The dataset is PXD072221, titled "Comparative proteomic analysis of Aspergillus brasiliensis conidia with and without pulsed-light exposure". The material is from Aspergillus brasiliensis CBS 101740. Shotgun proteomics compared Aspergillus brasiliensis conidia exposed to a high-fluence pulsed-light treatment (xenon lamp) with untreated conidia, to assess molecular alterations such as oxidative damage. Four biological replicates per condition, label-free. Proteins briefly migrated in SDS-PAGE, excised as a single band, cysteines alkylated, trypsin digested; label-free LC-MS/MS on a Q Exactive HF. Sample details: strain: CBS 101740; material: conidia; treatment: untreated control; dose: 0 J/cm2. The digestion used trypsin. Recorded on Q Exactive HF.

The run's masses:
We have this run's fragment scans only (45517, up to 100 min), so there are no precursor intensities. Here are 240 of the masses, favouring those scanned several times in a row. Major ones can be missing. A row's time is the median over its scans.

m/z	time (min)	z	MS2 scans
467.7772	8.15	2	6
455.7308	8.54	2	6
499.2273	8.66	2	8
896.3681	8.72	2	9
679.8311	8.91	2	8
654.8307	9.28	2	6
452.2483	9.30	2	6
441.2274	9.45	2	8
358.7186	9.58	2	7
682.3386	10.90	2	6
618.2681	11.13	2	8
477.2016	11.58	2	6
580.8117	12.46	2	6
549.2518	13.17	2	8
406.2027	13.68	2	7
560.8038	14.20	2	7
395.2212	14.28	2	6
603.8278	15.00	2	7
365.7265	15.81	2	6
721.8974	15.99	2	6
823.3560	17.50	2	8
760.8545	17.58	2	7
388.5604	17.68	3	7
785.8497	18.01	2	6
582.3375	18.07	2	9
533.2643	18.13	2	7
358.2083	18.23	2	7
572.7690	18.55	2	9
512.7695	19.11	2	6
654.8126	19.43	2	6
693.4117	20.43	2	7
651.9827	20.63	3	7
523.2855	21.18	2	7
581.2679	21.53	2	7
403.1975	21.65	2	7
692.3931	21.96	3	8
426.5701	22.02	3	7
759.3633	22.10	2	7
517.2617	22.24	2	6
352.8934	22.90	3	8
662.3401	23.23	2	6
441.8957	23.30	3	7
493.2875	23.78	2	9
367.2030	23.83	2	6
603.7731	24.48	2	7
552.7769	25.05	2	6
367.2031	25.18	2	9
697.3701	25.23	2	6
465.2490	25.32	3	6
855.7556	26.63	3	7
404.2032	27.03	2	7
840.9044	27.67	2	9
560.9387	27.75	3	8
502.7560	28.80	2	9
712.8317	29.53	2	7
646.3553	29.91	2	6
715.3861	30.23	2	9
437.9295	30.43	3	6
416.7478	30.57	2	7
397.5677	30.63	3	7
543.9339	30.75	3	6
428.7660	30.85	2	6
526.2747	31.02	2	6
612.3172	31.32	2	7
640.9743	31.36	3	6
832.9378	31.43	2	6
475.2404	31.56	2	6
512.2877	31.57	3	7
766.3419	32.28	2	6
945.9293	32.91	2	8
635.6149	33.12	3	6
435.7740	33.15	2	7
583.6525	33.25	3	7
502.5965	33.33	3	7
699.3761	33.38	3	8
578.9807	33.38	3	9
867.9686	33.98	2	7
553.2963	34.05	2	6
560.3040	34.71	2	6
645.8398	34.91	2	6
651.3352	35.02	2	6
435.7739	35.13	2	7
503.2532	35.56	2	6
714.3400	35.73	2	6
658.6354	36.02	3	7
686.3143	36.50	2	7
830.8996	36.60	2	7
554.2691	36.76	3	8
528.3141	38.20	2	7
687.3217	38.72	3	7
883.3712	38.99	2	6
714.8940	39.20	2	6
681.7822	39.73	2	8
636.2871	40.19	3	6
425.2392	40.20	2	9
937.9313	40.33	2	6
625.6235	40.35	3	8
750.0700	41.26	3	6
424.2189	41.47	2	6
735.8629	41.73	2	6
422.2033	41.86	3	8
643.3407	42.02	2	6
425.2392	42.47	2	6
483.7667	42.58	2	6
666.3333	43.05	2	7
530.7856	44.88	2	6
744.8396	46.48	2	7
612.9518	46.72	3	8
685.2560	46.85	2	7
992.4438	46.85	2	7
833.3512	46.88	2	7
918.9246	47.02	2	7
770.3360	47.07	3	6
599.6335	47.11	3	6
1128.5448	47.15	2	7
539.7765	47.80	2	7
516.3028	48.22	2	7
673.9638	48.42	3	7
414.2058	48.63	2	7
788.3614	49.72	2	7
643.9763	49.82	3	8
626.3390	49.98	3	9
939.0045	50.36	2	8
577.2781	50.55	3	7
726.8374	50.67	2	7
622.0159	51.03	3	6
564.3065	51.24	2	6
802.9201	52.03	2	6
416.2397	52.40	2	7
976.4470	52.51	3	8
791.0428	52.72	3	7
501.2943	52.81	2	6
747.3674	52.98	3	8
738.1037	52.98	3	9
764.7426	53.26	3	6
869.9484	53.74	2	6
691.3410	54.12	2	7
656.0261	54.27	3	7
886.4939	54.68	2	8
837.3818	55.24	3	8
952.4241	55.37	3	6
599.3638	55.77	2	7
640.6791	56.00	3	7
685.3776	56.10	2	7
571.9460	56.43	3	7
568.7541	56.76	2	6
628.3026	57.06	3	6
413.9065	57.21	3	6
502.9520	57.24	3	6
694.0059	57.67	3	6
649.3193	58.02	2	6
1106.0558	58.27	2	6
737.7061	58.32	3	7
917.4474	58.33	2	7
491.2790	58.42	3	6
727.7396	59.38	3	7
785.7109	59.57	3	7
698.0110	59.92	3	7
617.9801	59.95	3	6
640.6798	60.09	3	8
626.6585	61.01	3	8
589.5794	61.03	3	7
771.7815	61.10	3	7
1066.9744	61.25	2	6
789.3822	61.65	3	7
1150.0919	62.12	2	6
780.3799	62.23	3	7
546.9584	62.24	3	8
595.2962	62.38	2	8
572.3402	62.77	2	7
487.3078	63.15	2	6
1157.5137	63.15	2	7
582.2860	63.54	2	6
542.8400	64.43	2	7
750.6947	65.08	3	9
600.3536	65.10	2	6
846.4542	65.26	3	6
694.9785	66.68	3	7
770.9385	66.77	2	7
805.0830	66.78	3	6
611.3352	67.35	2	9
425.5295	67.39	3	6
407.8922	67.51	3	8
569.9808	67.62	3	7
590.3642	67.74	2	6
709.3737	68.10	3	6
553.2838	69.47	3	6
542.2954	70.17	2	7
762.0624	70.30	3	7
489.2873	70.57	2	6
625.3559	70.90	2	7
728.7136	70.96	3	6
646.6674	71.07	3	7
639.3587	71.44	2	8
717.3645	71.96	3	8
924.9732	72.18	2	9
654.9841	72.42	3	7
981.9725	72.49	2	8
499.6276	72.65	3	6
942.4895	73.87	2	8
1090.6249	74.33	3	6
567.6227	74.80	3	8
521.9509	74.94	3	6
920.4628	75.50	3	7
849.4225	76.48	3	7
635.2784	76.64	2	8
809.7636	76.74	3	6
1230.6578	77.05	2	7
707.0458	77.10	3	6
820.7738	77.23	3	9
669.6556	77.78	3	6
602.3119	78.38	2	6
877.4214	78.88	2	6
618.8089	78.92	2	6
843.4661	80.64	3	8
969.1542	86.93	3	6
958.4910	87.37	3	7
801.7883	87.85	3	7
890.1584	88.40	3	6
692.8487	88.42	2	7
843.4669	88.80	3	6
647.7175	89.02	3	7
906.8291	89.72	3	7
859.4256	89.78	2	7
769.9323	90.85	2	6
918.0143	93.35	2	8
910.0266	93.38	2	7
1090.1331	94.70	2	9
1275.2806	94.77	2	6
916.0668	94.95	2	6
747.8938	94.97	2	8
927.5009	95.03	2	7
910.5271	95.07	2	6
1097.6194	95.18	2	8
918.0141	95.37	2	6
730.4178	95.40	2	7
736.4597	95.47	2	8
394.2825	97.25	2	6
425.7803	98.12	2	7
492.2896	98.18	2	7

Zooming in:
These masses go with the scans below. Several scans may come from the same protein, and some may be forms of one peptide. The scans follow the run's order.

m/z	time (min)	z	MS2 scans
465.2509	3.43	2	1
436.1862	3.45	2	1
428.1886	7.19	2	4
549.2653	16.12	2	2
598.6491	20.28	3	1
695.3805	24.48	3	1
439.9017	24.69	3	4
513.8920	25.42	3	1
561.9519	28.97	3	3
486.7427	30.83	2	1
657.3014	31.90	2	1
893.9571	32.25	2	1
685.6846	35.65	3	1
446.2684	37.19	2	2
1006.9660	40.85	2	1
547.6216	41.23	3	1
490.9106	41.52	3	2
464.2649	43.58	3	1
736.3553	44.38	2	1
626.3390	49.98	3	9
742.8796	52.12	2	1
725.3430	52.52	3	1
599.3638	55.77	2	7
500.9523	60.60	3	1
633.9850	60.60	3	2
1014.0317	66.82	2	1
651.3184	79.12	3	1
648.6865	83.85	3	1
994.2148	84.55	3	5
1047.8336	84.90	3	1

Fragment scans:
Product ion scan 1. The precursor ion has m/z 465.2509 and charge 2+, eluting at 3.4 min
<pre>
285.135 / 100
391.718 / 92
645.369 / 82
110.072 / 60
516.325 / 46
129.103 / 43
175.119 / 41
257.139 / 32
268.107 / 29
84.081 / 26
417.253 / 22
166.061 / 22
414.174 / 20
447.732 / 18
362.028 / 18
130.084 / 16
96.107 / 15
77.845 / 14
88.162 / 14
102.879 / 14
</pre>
Sequence: FHEVGGKR
Probability correct: 99%
Protein: NADH-ubiquinone oxidoreductase 78 kDa subunit, mitochondrial (ASPBRDRAFT_131030, A0A1L9UC52)
Peak identities: 285.135 -> b2 | 391.718 -> y7++ | 645.369 -> y6 | 110.072 -> H immonium | 516.325 -> y5 | 175.119 -> y1 | 257.139 -> a2 | 84.081 -> K-NH3 immonium | 417.253 -> y4 | 414.174 -> b3

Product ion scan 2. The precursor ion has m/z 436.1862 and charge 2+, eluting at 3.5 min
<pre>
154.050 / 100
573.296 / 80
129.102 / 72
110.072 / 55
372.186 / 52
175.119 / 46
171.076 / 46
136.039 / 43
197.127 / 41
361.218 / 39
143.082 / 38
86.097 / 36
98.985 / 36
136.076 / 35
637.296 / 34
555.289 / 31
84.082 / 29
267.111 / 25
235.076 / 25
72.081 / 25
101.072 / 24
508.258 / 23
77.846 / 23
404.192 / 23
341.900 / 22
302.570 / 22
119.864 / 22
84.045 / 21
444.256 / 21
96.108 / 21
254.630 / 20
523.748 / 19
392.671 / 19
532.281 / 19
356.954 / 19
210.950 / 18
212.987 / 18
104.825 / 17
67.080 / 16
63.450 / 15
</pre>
Sequence: SM[Oxidation]EM[Oxidation]VSR
Probability correct: 99%
Protein: Sphingolipid long chain base-responsive protein PIL1 (ASPBRDRAFT_673367, A0A1L9UMG1)
Peak identities: 573.296 -> y5-CH4SO | 175.119 -> y1 | 171.076 -> b2-CH4SO | 361.218 -> y3 | 637.296 -> y5 | 235.076 -> b2 | 72.081 -> V immonium | 508.258 -> y4 | 84.045 -> E-H2O immonium | 444.256 -> y4-CH4SO | 254.630 -> y4++ | 392.671 -> y6++

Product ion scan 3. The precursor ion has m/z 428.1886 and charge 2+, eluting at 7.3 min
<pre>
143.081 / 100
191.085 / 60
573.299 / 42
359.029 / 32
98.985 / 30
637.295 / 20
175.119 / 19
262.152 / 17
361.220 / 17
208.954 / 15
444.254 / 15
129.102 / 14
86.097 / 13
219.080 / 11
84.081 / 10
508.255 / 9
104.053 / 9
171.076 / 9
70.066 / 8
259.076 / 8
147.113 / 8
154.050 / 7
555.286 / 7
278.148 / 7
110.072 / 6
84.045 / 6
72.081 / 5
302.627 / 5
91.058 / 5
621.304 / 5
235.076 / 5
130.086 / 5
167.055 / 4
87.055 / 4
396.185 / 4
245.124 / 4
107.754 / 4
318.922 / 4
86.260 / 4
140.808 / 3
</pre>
Compared with scan 2, the neutral mass is about 16.00 Da lighter. Recurring here: scan 2's y1, y3, y4 and y5. Moved by the same mass: scan 2's b2 to 219.080.
Sequence: SMEM[Oxidation]VSR
Probability correct: 99%
Protein: Sphingolipid long chain base-responsive protein PIL1 (ASPBRDRAFT_673367, A0A1L9UMG1)
Peak identities: 191.085 -> a2 | 573.299 -> y5-CH4SO | 637.295 -> y5 | 175.119 -> y1 | 262.152 -> y2 | 361.220 -> y3 | 444.254 -> y4-CH4SO | 219.080 -> b2 | 508.255 -> y4 | 104.053 -> M immonium | 84.045 -> E-H2O immonium | 72.081 -> V immonium | 245.124 -> y2-NH3

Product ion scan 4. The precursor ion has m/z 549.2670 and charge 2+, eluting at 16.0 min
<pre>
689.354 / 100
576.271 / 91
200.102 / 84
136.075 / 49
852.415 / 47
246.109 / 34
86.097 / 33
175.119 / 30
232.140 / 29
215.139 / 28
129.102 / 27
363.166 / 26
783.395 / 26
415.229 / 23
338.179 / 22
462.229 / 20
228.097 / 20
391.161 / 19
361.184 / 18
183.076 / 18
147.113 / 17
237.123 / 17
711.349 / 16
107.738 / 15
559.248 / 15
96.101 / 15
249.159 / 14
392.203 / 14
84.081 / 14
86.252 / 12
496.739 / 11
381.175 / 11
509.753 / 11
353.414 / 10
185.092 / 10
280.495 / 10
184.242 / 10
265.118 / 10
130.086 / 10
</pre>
Sequence: SGTYINTEGR
Probability correct: 99%
Protein: NADH-ubiquinone oxidoreductase 78 kDa subunit, mitochondrial (ASPBRDRAFT_131030, A0A1L9UC52)
Peak identities: 689.354 -> y6 | 576.271 -> y5 | 136.075 -> Y immonium | 852.415 -> y7 | 246.109 -> b3 | 86.097 -> L/I immonium | 175.119 -> y1 | 232.140 -> y2 | 462.229 -> y4 | 228.097 -> b3-H2O | 391.161 -> b4-H2O | 361.184 -> y3 | 237.123 -> int(TY-CO) | 559.248 -> y5-NH3 | 496.739 -> y9-H2O++ | 265.118 -> int(TY)

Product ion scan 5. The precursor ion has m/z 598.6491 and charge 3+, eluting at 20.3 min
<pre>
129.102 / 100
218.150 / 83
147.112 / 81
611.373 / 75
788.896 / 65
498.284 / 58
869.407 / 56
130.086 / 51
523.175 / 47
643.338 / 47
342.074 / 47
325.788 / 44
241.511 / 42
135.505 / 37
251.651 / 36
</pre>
Sequence: RPMIIVGSAAAEHQDAK
Probability correct: 90%
Protein: NADH-ubiquinone oxidoreductase 78 kDa subunit, mitochondrial (ASPBRDRAFT_131030, A0A1L9UC52)
Peak identities: 129.102 -> y1-H2O | 218.150 -> y2 | 147.112 -> y1 | 611.373 -> b5 | 788.896 -> b15++ | 498.284 -> b4 | 869.407 -> y8 | 130.086 -> y1-NH3

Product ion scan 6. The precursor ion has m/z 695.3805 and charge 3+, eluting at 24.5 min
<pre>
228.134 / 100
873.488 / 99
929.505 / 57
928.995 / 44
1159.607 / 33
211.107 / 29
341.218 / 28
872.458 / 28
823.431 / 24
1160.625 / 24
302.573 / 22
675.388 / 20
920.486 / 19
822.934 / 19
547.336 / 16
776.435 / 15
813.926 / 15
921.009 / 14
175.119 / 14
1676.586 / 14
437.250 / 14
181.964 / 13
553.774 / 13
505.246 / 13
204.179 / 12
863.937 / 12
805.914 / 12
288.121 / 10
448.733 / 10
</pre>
Sequence: VQLVDQNKGTQPTGAPFKR
Probability correct: 99%
Protein: NADH-ubiquinone oxidoreductase 78 kDa subunit, mitochondrial (ASPBRDRAFT_131030, A0A1L9UC52)
Peak identities: 228.134 -> b2 | 873.488 -> y8 | 929.505 -> y17++ iso1 | 928.995 -> y17++ | 1159.607 -> y11 | 211.107 -> b2-NH3 | 341.218 -> b3 | 872.458 -> y16++ | 823.431 -> y15++ iso1 | 675.388 -> y6 | 920.486 -> y17-NH3++ | 822.934 -> y15++ | 547.336 -> y4 | 776.435 -> y7 | 813.926 -> y15-H2O++ | 175.119 -> y1 | 437.250 -> y8++ | 863.937 -> y16-NH3++

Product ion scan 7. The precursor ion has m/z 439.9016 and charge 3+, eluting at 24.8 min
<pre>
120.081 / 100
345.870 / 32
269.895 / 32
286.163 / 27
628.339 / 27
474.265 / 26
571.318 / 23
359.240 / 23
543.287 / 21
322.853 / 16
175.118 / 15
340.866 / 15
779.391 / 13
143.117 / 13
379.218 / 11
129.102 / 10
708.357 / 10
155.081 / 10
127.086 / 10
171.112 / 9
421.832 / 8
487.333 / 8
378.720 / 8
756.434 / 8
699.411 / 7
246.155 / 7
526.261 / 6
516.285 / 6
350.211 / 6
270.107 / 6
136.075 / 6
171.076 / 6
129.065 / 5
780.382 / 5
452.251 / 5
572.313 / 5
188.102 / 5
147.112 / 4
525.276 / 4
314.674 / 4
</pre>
Sequence: KNTAGAFGPDLAR
Probability correct: 99%
Protein: Sphingolipid long chain base-responsive protein PIL1 (ASPBRDRAFT_673367, A0A1L9UMG1)
Peak identities: 120.081 -> F immonium | 286.163 -> y5++ | 628.339 -> y6 | 474.265 -> y4 | 571.318 -> y5 | 359.240 -> y3 | 543.287 -> b6 | 175.118 -> y1 | 155.081 -> int(GP) | 127.086 -> int(GP-CO) | 246.155 -> y2 | 526.261 -> b6-NH3 | 270.107 -> int(GPD) | 129.065 -> int(AG) | 525.276 -> b6-H2O | 314.674 -> y6++

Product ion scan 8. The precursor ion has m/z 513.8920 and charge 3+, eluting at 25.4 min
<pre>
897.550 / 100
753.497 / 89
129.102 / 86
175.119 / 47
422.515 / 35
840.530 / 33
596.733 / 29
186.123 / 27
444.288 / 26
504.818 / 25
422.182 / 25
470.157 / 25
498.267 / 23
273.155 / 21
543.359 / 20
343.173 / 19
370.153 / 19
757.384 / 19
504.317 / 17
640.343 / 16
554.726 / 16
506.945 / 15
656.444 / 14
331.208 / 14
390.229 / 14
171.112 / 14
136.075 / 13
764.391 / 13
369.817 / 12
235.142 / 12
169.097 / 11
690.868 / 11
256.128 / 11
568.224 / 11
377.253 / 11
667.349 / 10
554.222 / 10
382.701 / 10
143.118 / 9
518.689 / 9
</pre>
Sequence: GREEEREPVTVSV and an iron(III) ion in place of three protons (+52.911 Da), position not fixed by the fragments
Probability correct: 40%
Close rivals: something else (confidence 60%)
Protein: Sphingolipid long chain base-responsive protein PIL1 (ASPBRDRAFT_673367, A0A1L9UMG1), if the peptide is right
Peak identities: 470.157 -> b7++ | 343.173 -> b3 | 568.224 -> b9++ | 518.689 -> b8++

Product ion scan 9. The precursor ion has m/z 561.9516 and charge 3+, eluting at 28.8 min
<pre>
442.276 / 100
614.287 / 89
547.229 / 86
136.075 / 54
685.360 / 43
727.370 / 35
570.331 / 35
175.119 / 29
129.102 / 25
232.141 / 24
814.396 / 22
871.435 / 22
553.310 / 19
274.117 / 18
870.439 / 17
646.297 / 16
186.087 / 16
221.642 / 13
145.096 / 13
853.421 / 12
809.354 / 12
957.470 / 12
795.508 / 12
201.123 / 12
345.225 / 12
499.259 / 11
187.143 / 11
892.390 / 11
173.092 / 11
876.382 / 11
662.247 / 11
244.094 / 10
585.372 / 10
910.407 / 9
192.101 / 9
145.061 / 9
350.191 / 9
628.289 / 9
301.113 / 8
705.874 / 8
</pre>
Sequence: GREGVDLSGQDQPLGR
Probability correct: 99%
Protein: Sphingolipid long chain base-responsive protein PIL1 (ASPBRDRAFT_673367, A0A1L9UMG1)
Peak identities: 442.276 -> y4 | 614.287 -> b6 | 685.360 -> y6 | 727.370 -> b7 | 570.331 -> y5 | 175.119 -> y1 | 232.141 -> y2 | 814.396 -> b8 | 553.310 -> y5-NH3 | 870.439 -> y8 | 186.087 -> int(GQ) | 221.642 -> y4++ | 853.421 -> b9-H2O | 957.470 -> y9 | 201.123 -> int(LS) | 345.225 -> y3 | 499.259 -> b5 | 244.094 -> int(QD) | 145.061 -> int(SG) | 301.113 -> int(GQD)

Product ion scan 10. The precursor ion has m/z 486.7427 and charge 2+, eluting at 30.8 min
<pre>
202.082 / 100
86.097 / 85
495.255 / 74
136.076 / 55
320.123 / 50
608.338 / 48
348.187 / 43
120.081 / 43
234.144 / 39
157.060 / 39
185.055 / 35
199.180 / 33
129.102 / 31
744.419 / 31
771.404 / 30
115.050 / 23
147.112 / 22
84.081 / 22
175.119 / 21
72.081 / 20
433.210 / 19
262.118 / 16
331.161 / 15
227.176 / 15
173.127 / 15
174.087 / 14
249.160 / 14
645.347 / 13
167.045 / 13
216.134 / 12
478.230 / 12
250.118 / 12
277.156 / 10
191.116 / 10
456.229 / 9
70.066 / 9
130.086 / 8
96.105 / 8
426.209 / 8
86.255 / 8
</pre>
Sequence: SNYLFNSK
Probability correct: 99%
Protein: NADH-ubiquinone oxidoreductase 78 kDa subunit, mitochondrial (ASPBRDRAFT_131030, A0A1L9UC52)
Peak identities: 202.082 -> b2 | 86.097 -> L/I immonium | 495.255 -> y4 | 136.076 -> Y immonium | 608.338 -> y5 | 348.187 -> y3 | 120.081 -> F immonium | 234.144 -> y2 | 185.055 -> b2-NH3 | 129.102 -> y1-H2O | 771.404 -> y6 | 147.112 -> y1 | 84.081 -> K-NH3 immonium | 262.118 -> int(FN) | 331.161 -> y3-NH3 | 174.087 -> a2 | 249.160 -> int(YL-CO) | 216.134 -> y2-H2O | 478.230 -> b4 | 277.156 -> int(YL) | 130.086 -> y1-NH3

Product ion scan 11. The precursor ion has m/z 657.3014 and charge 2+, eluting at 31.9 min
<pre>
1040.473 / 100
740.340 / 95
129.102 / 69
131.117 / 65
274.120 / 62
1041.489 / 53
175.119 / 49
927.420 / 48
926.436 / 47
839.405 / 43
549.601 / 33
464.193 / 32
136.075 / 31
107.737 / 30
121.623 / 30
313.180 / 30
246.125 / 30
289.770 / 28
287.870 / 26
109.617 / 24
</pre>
Sequence: LC[Carbamidomethyl]NSVYIC[Carbamidomethyl]ER
Probability correct: 99%
Protein: Succinate--CoA ligase [ADP-forming] subunit beta, mitochondrial (ASPBRDRAFT_165149, A0A1L9UZ11)
Peak identities: 1040.473 -> y8 | 740.340 -> y5 | 274.120 -> b2 | 175.119 -> y1 | 926.436 -> y7 | 839.405 -> y6 | 464.193 -> y3 | 136.075 -> Y immonium | 246.125 -> a2

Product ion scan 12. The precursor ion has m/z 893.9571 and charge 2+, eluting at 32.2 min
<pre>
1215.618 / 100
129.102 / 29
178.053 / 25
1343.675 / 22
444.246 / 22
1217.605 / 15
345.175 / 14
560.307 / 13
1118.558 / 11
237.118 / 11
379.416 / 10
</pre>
Sequence: TDKVQPMEANIASVQR
Probability correct: 90%
Protein: Thiamine-binding protein domain-containing protein (ASPBRDRAFT_37067, A0A1L9V1Q7)
Peak identities: 1215.618 -> y11 | 1343.675 -> y12 | 444.246 -> b4 | 345.175 -> b3 | 560.307 -> y5 | 1118.558 -> y10

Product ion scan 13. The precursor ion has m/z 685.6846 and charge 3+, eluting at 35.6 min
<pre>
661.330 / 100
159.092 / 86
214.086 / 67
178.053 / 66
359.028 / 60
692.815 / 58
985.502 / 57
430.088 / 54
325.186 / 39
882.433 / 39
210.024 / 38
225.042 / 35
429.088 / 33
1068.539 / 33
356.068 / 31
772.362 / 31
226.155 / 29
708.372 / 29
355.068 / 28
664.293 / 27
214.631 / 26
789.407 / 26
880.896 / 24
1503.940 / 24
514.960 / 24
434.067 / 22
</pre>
Sequence: APKPVASC[Carbamidomethyl]AWPVQPGM[Oxidation]NVK via the M+2 peak
Probability correct: 50%
Close rivals: APKPVASC[Carbamidomethyl]AWPVQP[Oxidation]GMNVK via the M+2 peak (confidence 10%); something else (confidence 40%)
Protein: NADH-ubiquinone oxidoreductase 78 kDa subunit, mitochondrial (ASPBRDRAFT_131030, A0A1L9UC52), if the peptide is right
Peak identities, assuming the first: 661.330 -> y6 | 159.092 -> W immonium | 985.502 -> y9 | 325.186 -> int(PVQ) | 882.433 -> b9 | 1068.539 -> b10 | 772.362 -> y7-NH3 | 789.407 -> y7

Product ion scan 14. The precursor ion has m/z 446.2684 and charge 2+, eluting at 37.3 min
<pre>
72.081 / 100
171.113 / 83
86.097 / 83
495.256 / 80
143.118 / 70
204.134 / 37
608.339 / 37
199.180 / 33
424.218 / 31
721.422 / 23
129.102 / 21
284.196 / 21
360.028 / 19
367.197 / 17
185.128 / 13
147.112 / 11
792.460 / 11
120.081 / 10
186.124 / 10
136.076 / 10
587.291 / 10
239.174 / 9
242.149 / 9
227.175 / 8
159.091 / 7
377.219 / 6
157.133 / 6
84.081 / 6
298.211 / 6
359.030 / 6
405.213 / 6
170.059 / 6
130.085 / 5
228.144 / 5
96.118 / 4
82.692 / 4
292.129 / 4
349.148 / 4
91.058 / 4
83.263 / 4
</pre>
Sequence: VALIAGYGK
Probability correct: 99%
Protein: Sphingolipid long chain base-responsive protein PIL1 (ASPBRDRAFT_673367, A0A1L9UMG1)
Peak identities: 72.081 -> V immonium | 171.113 -> b2 | 86.097 -> L/I immonium | 495.256 -> y5 | 143.118 -> a2 | 204.134 -> y2 | 608.339 -> y6 | 199.180 -> int(LI-CO) | 424.218 -> y4 | 721.422 -> y7 | 129.102 -> y1-H2O | 284.196 -> b3 | 367.197 -> y3 | 185.128 -> int(AL) | 147.112 -> y1 | 792.460 -> y8 | 186.124 -> y2-H2O | 136.076 -> Y immonium | 242.149 -> int(IAG) | 227.175 -> int(LI) | 157.133 -> int(AL-CO) | 84.081 -> K-NH3 immonium | 298.211 -> int(ALI) | 405.213 -> int(IAGY) | 130.085 -> y1-NH3 | 292.129 -> int(AGY) | 349.148 -> int(AGYG)

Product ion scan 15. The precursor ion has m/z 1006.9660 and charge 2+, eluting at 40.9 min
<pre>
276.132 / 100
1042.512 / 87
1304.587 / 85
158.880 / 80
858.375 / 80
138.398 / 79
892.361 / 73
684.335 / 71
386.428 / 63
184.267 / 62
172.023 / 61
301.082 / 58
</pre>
Sequence: AAFQYQFDALREHC[Carbamidomethyl]EK
Probability correct: 60%
Close rivals: something else (confidence 40%)
Protein: Sphingolipid long chain base-responsive protein PIL1 (ASPBRDRAFT_673367, A0A1L9UMG1), if the peptide is right
Peak identities: 1042.512 -> y8 | 1304.587 -> y10 | 858.375 -> y6

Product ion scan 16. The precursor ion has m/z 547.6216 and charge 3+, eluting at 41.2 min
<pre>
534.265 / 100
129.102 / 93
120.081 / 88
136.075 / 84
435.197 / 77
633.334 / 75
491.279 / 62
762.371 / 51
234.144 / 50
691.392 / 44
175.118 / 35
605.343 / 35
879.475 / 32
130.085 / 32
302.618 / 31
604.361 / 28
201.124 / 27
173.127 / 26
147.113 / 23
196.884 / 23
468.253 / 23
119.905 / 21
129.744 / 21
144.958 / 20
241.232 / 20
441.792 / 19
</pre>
Sequence: RYDVVESTSLGSLSK
Probability correct: 99%
Protein: NADH-ubiquinone oxidoreductase 78 kDa subunit, mitochondrial (ASPBRDRAFT_131030, A0A1L9UC52)
Peak identities: 534.265 -> b4 | 129.102 -> y1-H2O | 136.075 -> Y immonium | 435.197 -> b3 | 633.334 -> b5 | 491.279 -> y5 | 762.371 -> b6 | 234.144 -> y2 | 691.392 -> y7 | 605.343 -> a5 | 879.475 -> y9 | 130.085 -> y1-NH3 | 604.361 -> y6 | 201.124 -> int(SL) | 173.127 -> int(SL-CO) | 147.113 -> y1

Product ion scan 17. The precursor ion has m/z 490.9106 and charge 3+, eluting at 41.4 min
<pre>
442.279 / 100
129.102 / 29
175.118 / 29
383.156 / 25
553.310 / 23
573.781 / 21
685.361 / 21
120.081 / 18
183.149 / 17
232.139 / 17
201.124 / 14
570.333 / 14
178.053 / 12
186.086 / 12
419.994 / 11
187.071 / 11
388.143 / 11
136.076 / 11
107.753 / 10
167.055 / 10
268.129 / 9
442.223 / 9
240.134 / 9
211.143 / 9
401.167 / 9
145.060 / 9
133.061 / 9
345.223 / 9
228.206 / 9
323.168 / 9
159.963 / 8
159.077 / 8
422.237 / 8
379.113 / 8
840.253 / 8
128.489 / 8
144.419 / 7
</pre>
Against scan 9, this peptide measures about 213.12 Da lighter. The peaks in common include scan 9's y1, y2, y3, y4, y5 and y6. Shifted by that mass: that scan's b6 to 401.167 (b4 here).
Sequence: EGVDLSGQDQPLGR
Probability correct: 99%
Protein: Sphingolipid long chain base-responsive protein PIL1 (ASPBRDRAFT_673367, A0A1L9UMG1)
Peak identities: 442.279 -> y4 | 175.118 -> y1 | 383.156 -> b4-H2O | 553.310 -> y5-NH3 | 685.361 -> y6 | 183.149 -> int(PL-CO) | 232.139 -> y2 | 201.124 -> int(LS) | 570.333 -> y5 | 186.086 -> int(GQ) | 187.071 -> b2 | 388.143 -> int(SGQD) | 268.129 -> b3-H2O | 211.143 -> int(PL) | 401.167 -> b4 | 145.060 -> int(SG) | 345.223 -> y3 | 159.077 -> a2

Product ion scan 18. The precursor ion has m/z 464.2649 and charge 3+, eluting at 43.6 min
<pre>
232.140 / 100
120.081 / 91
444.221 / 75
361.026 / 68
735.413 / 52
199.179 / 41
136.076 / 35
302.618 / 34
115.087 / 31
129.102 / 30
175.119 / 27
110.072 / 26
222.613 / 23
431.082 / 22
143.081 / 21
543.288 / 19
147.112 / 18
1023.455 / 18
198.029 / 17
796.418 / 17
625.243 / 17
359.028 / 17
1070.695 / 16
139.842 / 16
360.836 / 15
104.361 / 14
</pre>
Sequence: HIGIVSAGLVPDGR
Probability correct: 90%
Protein: Proteasome subunit alpha type (ASPBRDRAFT_56558, A0A1L9UGN8)
Peak identities: 232.140 -> y2 | 444.221 -> y4 | 735.413 -> b8 | 175.119 -> y1 | 110.072 -> H immonium | 222.613 -> y4++ | 543.288 -> y5

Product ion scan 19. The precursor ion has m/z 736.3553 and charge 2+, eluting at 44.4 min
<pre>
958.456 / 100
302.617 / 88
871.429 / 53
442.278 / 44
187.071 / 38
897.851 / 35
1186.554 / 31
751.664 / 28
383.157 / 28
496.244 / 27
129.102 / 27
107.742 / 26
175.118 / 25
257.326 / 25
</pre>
Against scan 17, the neutral mass is about 0.99 Da heavier. Shared peaks include that scan's b2, y1 and y4.
Sequence: EGVDLSGQDQ[Deamidated]PLGR
Probability correct: 55%
Close rivals: EGVDLSGQ[Deamidated]DQPLGR (confidence 30%)
Protein: Sphingolipid long chain base-responsive protein PIL1 (ASPBRDRAFT_673367, A0A1L9UMG1)
Peak identities, assuming the first: 958.456 -> y9 | 871.429 -> y8 | 442.278 -> y4 | 187.071 -> b2 | 1186.554 -> y11 | 383.157 -> b4-H2O | 496.244 -> b5-H2O | 175.118 -> y1

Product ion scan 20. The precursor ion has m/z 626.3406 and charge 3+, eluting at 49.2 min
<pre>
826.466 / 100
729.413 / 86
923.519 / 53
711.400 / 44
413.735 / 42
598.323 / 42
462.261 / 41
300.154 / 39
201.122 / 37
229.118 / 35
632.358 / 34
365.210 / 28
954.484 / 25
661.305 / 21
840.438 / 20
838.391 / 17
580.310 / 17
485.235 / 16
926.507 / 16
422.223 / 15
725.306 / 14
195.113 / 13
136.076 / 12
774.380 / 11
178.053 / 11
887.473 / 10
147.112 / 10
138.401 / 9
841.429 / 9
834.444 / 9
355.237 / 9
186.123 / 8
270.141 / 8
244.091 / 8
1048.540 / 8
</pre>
Sequence: LPTASQIENPPPPLSSTK
Probability correct: 98%
Protein: Sphingolipid long chain base-responsive protein PIL1 (ASPBRDRAFT_673367, A0A1L9UMG1)
Peak identities: 826.466 -> y8 | 729.413 -> y7 | 923.519 -> y9 | 711.400 -> b7 | 413.735 -> y8++ | 598.323 -> b6 | 462.261 -> y9++ | 201.122 -> int(LS) | 632.358 -> y6 | 365.210 -> y7++ | 954.484 -> b9 | 840.438 -> b8 | 580.310 -> b6-H2O | 485.235 -> int(QIEN) | 422.223 -> y4 | 195.113 -> int(PP) | 147.112 -> y1 | 270.141 -> int(PTA) | 244.091 -> int(EN)

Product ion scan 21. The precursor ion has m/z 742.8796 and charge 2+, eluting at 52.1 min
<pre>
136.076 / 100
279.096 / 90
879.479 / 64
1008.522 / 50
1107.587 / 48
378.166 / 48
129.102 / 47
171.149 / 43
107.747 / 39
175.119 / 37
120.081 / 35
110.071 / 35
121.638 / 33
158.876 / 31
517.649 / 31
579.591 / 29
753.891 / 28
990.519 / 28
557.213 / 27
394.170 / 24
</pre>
Compared with scan 16, this peptide measures about 156.10 Da lighter. Shared peaks include scan 16's y9. Moved by the same mass: scan 16's b3 to 279.096 (b2 here), b4 to 378.166 (b3 here).
Sequence: YDVVESTSLGSLSK
Probability correct: 90%
Protein: NADH-ubiquinone oxidoreductase 78 kDa subunit, mitochondrial (ASPBRDRAFT_131030, A0A1L9UC52)
Peak identities: 136.076 -> Y immonium | 279.096 -> b2 | 879.479 -> y9 | 1008.522 -> y10 | 1107.587 -> y11 | 378.166 -> b3 | 129.102 -> y1-H2O | 990.519 -> y10-H2O

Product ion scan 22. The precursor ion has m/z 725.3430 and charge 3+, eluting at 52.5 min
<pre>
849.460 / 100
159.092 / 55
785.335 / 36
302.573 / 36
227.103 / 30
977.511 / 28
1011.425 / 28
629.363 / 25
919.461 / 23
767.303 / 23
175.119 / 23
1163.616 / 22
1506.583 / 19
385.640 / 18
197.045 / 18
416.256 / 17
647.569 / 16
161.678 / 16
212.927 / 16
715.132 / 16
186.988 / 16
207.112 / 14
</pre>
Sequence: HGNNFNTPEWQGYNVLQR
Probability correct: 90%
Protein: NADH-ubiquinone oxidoreductase 78 kDa subunit, mitochondrial (ASPBRDRAFT_131030, A0A1L9UC52)
Peak identities: 849.460 -> y7 | 159.092 -> W immonium | 785.335 -> b7 | 227.103 -> int(PE) | 977.511 -> y8 | 1011.425 -> b9 | 629.363 -> y5 | 175.119 -> y1 | 1163.616 -> y9 | 416.256 -> y3

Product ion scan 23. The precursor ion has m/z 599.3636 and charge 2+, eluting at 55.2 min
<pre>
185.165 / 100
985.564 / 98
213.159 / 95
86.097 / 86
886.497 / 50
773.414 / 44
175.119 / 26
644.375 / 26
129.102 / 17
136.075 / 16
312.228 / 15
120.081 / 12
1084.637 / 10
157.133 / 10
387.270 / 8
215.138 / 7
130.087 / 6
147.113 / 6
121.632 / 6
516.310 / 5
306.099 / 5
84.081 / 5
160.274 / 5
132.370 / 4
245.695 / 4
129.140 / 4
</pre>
Sequence: IVVLEQELVR
Probability correct: 99%
Protein: Sphingolipid long chain base-responsive protein PIL1 (ASPBRDRAFT_673367, A0A1L9UMG1)
Peak identities: 185.165 -> a2 | 985.564 -> y8 | 213.159 -> b2 | 86.097 -> L/I immonium | 886.497 -> y7 | 773.414 -> y6 | 175.119 -> y1 | 644.375 -> y5 | 312.228 -> b3 | 1084.637 -> y9 | 387.270 -> y3 | 516.310 -> y4

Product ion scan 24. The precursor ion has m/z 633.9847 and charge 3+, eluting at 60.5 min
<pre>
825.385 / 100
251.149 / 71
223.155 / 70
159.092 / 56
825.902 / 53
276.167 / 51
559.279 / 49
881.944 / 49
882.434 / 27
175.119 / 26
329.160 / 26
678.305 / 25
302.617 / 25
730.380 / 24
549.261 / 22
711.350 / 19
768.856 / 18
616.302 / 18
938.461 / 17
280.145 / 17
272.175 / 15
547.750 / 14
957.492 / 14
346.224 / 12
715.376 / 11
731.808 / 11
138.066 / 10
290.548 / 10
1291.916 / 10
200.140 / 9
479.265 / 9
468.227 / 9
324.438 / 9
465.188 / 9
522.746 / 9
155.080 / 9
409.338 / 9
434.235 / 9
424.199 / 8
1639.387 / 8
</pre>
Sequence: HLLDLVDDTPVTPGETR and a sodium ion in place of a proton (+21.982 Da), position not fixed by the fragments
Probability correct: 90%
Protein: Sphingolipid long chain base-responsive protein PIL1 (ASPBRDRAFT_673367, A0A1L9UMG1)
Peak identities: 251.149 -> b2 | 223.155 -> a2 | 276.167 -> y2 | 559.279 -> y5 | 881.944 -> y16++ | 175.119 -> y1 | 711.350 -> y13++ | 768.856 -> y14++ | 280.145 -> y5++ | 547.750 -> y10++ | 957.492 -> y9 | 346.224 -> b3-H2O | 479.265 -> b4 | 522.746 -> b9++ | 155.080 -> int(PG)

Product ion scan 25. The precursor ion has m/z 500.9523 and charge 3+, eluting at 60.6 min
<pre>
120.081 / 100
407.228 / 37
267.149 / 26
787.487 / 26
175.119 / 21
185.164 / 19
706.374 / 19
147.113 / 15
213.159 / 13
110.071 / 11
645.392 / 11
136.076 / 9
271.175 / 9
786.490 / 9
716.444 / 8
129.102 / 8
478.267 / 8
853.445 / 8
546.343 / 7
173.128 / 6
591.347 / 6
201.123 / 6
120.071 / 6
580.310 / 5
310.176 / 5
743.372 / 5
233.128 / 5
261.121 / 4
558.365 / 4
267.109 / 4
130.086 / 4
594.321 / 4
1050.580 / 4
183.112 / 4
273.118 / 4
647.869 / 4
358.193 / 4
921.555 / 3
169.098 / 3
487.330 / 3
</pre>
Sequence: LSIHEYLSANLLK
Probability correct: 99%
Protein: Succinate--CoA ligase [ADP-forming] subunit beta, mitochondrial (ASPBRDRAFT_165149, A0A1L9UZ11)
Peak identities: 147.113 -> y1 | 110.071 -> H immonium | 645.392 -> y6 | 136.076 -> Y immonium | 271.175 -> y5-NH3++ | 129.102 -> y1-H2O | 173.128 -> a2 | 201.123 -> b2 | 580.310 -> b5 | 743.372 -> b6 | 558.365 -> y5 | 130.086 -> y1-NH3 | 594.321 -> y10++ | 1050.580 -> y9 | 183.112 -> b2-H2O | 273.118 -> int(SAN) | 921.555 -> y8 | 487.330 -> y4

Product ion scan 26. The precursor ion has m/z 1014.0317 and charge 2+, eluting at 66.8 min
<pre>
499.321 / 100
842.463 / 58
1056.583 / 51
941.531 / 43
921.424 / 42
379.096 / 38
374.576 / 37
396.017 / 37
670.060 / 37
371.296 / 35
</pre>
Sequence: LNGGSPANFLDVGGGATPAAIK
Probability correct: 60%
Close rivals: something else (confidence 40%)
Protein: Succinate--CoA ligase [ADP-forming] subunit beta, mitochondrial (ASPBRDRAFT_165149, A0A1L9UZ11), if the peptide is right
Peak identities: 499.321 -> y5 | 842.463 -> y10 | 1056.583 -> y12 | 941.531 -> y11

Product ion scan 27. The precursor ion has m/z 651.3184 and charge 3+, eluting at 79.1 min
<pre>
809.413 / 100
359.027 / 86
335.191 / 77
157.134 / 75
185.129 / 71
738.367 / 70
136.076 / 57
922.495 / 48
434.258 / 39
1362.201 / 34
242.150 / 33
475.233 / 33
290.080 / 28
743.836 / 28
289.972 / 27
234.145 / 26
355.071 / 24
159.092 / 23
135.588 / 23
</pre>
Sequence: AIIQDC[Carbamidomethyl]EEALANW[Trp->Kynurenin]VTSK
Probability correct: 40%
Close rivals: something else (confidence 60%)
Protein: Sphingolipid long chain base-responsive protein PIL1 (ASPBRDRAFT_673367, A0A1L9UMG1), if the peptide is right
Peak identities: 809.413 -> y7 | 335.191 -> y3 | 157.134 -> a2 | 185.129 -> b2 | 738.367 -> y6 | 922.495 -> y8 | 434.258 -> y4 | 242.150 -> int(IQ) | 290.080 -> int(C[Carbamidomethyl]E) | 234.145 -> y2 | 159.092 -> y3-H2O++

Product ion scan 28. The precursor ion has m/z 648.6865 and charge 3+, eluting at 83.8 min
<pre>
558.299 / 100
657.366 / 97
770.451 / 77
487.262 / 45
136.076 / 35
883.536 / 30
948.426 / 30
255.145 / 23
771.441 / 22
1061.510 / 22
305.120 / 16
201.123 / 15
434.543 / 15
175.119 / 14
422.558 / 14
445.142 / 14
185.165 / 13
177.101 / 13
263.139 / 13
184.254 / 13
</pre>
Sequence: VYGIEEADAILLVATNPR
Probability correct: 90%
Protein: NADH-ubiquinone oxidoreductase 78 kDa subunit, mitochondrial (ASPBRDRAFT_131030, A0A1L9UC52)
Peak identities: 558.299 -> y5 | 657.366 -> y6 | 770.451 -> y7 | 487.262 -> y4 | 136.076 -> Y immonium | 883.536 -> y8 | 948.426 -> b9 | 255.145 -> y2-NH3 | 1061.510 -> b10 | 175.119 -> y1 | 263.139 -> b2

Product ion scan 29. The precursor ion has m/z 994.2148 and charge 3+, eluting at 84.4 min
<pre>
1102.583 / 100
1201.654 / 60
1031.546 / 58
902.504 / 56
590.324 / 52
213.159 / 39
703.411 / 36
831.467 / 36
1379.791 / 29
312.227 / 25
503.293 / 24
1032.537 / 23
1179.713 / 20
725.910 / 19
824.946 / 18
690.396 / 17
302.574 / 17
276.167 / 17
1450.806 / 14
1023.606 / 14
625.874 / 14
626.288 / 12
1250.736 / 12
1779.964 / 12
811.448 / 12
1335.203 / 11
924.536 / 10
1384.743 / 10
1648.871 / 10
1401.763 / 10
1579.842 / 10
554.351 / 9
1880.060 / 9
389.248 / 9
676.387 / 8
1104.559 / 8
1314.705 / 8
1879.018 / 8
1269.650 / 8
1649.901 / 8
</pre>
Sequence: IVVLEQELVRAEAESLVAEAQLSNITR
Probability correct: 99%
Protein: Sphingolipid long chain base-responsive protein PIL1 (ASPBRDRAFT_673367, A0A1L9UMG1)
Peak identities: 1102.583 -> y10 | 1201.654 -> y11 | 1031.546 -> y9 | 902.504 -> y8 | 590.324 -> y5 | 213.159 -> b2 | 703.411 -> y6 | 831.467 -> y7 | 1379.791 -> b12 | 312.227 -> b3 | 503.293 -> y4 | 1179.713 -> b10 | 725.910 -> b13++ | 824.946 -> b15-H2O++ | 690.396 -> b12++ | 276.167 -> y2 | 1450.806 -> b13 | 1023.606 -> b9 | 625.874 -> b11++ | 1250.736 -> b11 | 1779.964 -> b16 | 811.448 -> b7 | 1335.203 -> y24++ | 924.536 -> b8 | 1384.743 -> y25++ | 1648.871 -> b15-H2O | 1401.763 -> y13 | 1579.842 -> b14 | 554.351 -> b5 | 389.248 -> y3 | 1879.018 -> b17 | 1269.650 -> y23-H2O++

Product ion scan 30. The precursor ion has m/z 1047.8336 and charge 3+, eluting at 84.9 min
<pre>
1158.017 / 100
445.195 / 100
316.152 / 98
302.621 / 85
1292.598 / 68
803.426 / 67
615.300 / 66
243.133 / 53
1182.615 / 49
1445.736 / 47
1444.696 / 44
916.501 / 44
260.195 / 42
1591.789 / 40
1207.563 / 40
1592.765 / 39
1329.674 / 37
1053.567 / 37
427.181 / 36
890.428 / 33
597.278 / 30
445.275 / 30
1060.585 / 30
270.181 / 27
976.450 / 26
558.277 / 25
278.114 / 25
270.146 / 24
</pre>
Sequence: SDLEIGLVGESFDSTFDFEHLGSDVNALK
Probability correct: 99%
Protein: NADH-ubiquinone oxidoreductase 78 kDa subunit, mitochondrial (ASPBRDRAFT_131030, A0A1L9UC52)
Peak identities: 1158.017 -> y21++ | 445.195 -> b4 | 316.152 -> b3 | 1292.598 -> y24++ | 803.426 -> y8 | 615.300 -> b6 | 243.133 -> int(LE) | 1182.615 -> y11 | 1444.696 -> y13 | 916.501 -> y9 | 260.195 -> y2 | 1591.789 -> y14 | 1207.563 -> y22++ | 1329.674 -> y12 | 1053.567 -> y10 | 427.181 -> b4-H2O | 890.428 -> y16++ | 597.278 -> b6-H2O | 445.275 -> y4 | 270.181 -> int(GLV) | 558.277 -> b5

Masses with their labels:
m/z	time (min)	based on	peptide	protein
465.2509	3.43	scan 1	FHEVGGKR	NADH-ubiquinone oxidoreductase 78 kDa subunit, mitochondrial (A0A1L9UC52)
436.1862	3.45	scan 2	SM[Oxidation]EM[Oxidation]VSR	Sphingolipid long chain base-responsive protein PIL1 (A0A1L9UMG1)
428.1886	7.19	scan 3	SMEM[Oxidation]VSR	Sphingolipid long chain base-responsive protein PIL1 (A0A1L9UMG1)
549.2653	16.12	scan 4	SGTYINTEGR	NADH-ubiquinone oxidoreductase 78 kDa subunit, mitochondrial (A0A1L9UC52)
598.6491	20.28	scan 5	RPMIIVGSAAAEHQDAK	NADH-ubiquinone oxidoreductase 78 kDa subunit, mitochondrial (A0A1L9UC52)
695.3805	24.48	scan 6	VQLVDQNKGTQPTGAPFKR	NADH-ubiquinone oxidoreductase 78 kDa subunit, mitochondrial (A0A1L9UC52)
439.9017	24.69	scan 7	KNTAGAFGPDLAR	Sphingolipid long chain base-responsive protein PIL1 (A0A1L9UMG1)
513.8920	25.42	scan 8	GREEEREPVTVSV + an iron(III) ion in place of three protons (+52.911 Da) (site open) (only a guess)	Sphingolipid long chain base-responsive protein PIL1 (A0A1L9UMG1), if the peptide is right
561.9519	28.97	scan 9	GREGVDLSGQDQPLGR	Sphingolipid long chain base-responsive protein PIL1 (A0A1L9UMG1)
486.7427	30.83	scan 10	SNYLFNSK	NADH-ubiquinone oxidoreductase 78 kDa subunit, mitochondrial (A0A1L9UC52)
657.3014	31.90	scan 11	LC[Carbamidomethyl]NSVYIC[Carbamidomethyl]ER	Succinate--CoA ligase [ADP-forming] subunit beta, mitochondrial (A0A1L9UZ11)
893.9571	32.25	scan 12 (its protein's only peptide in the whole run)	TDKVQPMEANIASVQR	Thiamine-binding protein domain-containing protein (A0A1L9V1Q7) (rests on one peptide)
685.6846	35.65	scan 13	APKPVASC[Carbamidomethyl]AWPVQPGM[Oxidation]NVK via the M+2 peak (only a guess)	NADH-ubiquinone oxidoreductase 78 kDa subunit, mitochondrial (A0A1L9UC52), if the peptide is right
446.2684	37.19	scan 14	VALIAGYGK	Sphingolipid long chain base-responsive protein PIL1 (A0A1L9UMG1)
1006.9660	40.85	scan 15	AAFQYQFDALREHC[Carbamidomethyl]EK (uncertain)	Sphingolipid long chain base-responsive protein PIL1 (A0A1L9UMG1), if the peptide is right
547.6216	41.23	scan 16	RYDVVESTSLGSLSK	NADH-ubiquinone oxidoreductase 78 kDa subunit, mitochondrial (A0A1L9UC52)
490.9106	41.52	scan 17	EGVDLSGQDQPLGR	Sphingolipid long chain base-responsive protein PIL1 (A0A1L9UMG1)
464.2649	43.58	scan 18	HIGIVSAGLVPDGR	Proteasome subunit alpha type (A0A1L9UGN8)
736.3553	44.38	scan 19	EGVDLSGQDQ[Deamidated]PLGR (site uncertain)	Sphingolipid long chain base-responsive protein PIL1 (A0A1L9UMG1)
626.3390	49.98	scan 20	LPTASQIENPPPPLSSTK	Sphingolipid long chain base-responsive protein PIL1 (A0A1L9UMG1)
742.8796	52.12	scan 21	YDVVESTSLGSLSK	NADH-ubiquinone oxidoreductase 78 kDa subunit, mitochondrial (A0A1L9UC52)
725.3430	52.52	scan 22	HGNNFNTPEWQGYNVLQR	NADH-ubiquinone oxidoreductase 78 kDa subunit, mitochondrial (A0A1L9UC52)
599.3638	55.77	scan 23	IVVLEQELVR	Sphingolipid long chain base-responsive protein PIL1 (A0A1L9UMG1)
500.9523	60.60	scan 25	LSIHEYLSANLLK	Succinate--CoA ligase [ADP-forming] subunit beta, mitochondrial (A0A1L9UZ11)
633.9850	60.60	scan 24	HLLDLVDDTPVTPGETR, carrying a sodium ion in place of a proton (+21.982 Da) at an undetermined site	Sphingolipid long chain base-responsive protein PIL1 (A0A1L9UMG1)
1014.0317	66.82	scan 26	LNGGSPANFLDVGGGATPAAIK (uncertain)	Succinate--CoA ligase [ADP-forming] subunit beta, mitochondrial (A0A1L9UZ11), if the peptide is right
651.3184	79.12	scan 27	AIIQDC[Carbamidomethyl]EEALANW[Trp->Kynurenin]VTSK (only a guess)	Sphingolipid long chain base-responsive protein PIL1 (A0A1L9UMG1), if the peptide is right
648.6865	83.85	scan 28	VYGIEEADAILLVATNPR	NADH-ubiquinone oxidoreductase 78 kDa subunit, mitochondrial (A0A1L9UC52)
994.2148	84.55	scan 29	IVVLEQELVRAEAESLVAEAQLSNITR	Sphingolipid long chain base-responsive protein PIL1 (A0A1L9UMG1)
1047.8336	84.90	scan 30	SDLEIGLVGESFDSTFDFEHLGSDVNALK	NADH-ubiquinone oxidoreductase 78 kDa subunit, mitochondrial (A0A1L9UC52)

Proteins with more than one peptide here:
- Scans 1, 4, 5, 6, 10, 16, 21, 22, 28 and 30: 10 peptides of NADH-ubiquinone oxidoreductase 78 kDa subunit, mitochondrial (ASPBRDRAFT_131030, A0A1L9UC52). These scans cover residues 155-162, 390-415, 432-460, 476-492, 505-522, 595-604 and 657-690 of its 737 residues. Scan 13 may belong here too.
- Scans 2, 3, 7, 9, 14, 17, 19, 20, 23, 24 and 29: 9 peptides of Sphingolipid long chain base-responsive protein PIL1 (ASPBRDRAFT_673367, A0A1L9UMG1). These scans cover residues 12-29, 45-57, 72-78, 167-193, 214-239 and 290-305 of its 349 residues. Scans 8, 15 and 27 may belong here too.
- Scans 11 and 25: 2 peptides of Succinate--CoA ligase [ADP-forming] subunit beta, mitochondrial (ASPBRDRAFT_165149, A0A1L9UZ11). These scans cover residues 33-45 and 131-140 of its 443 residues. Scan 26 may belong here too.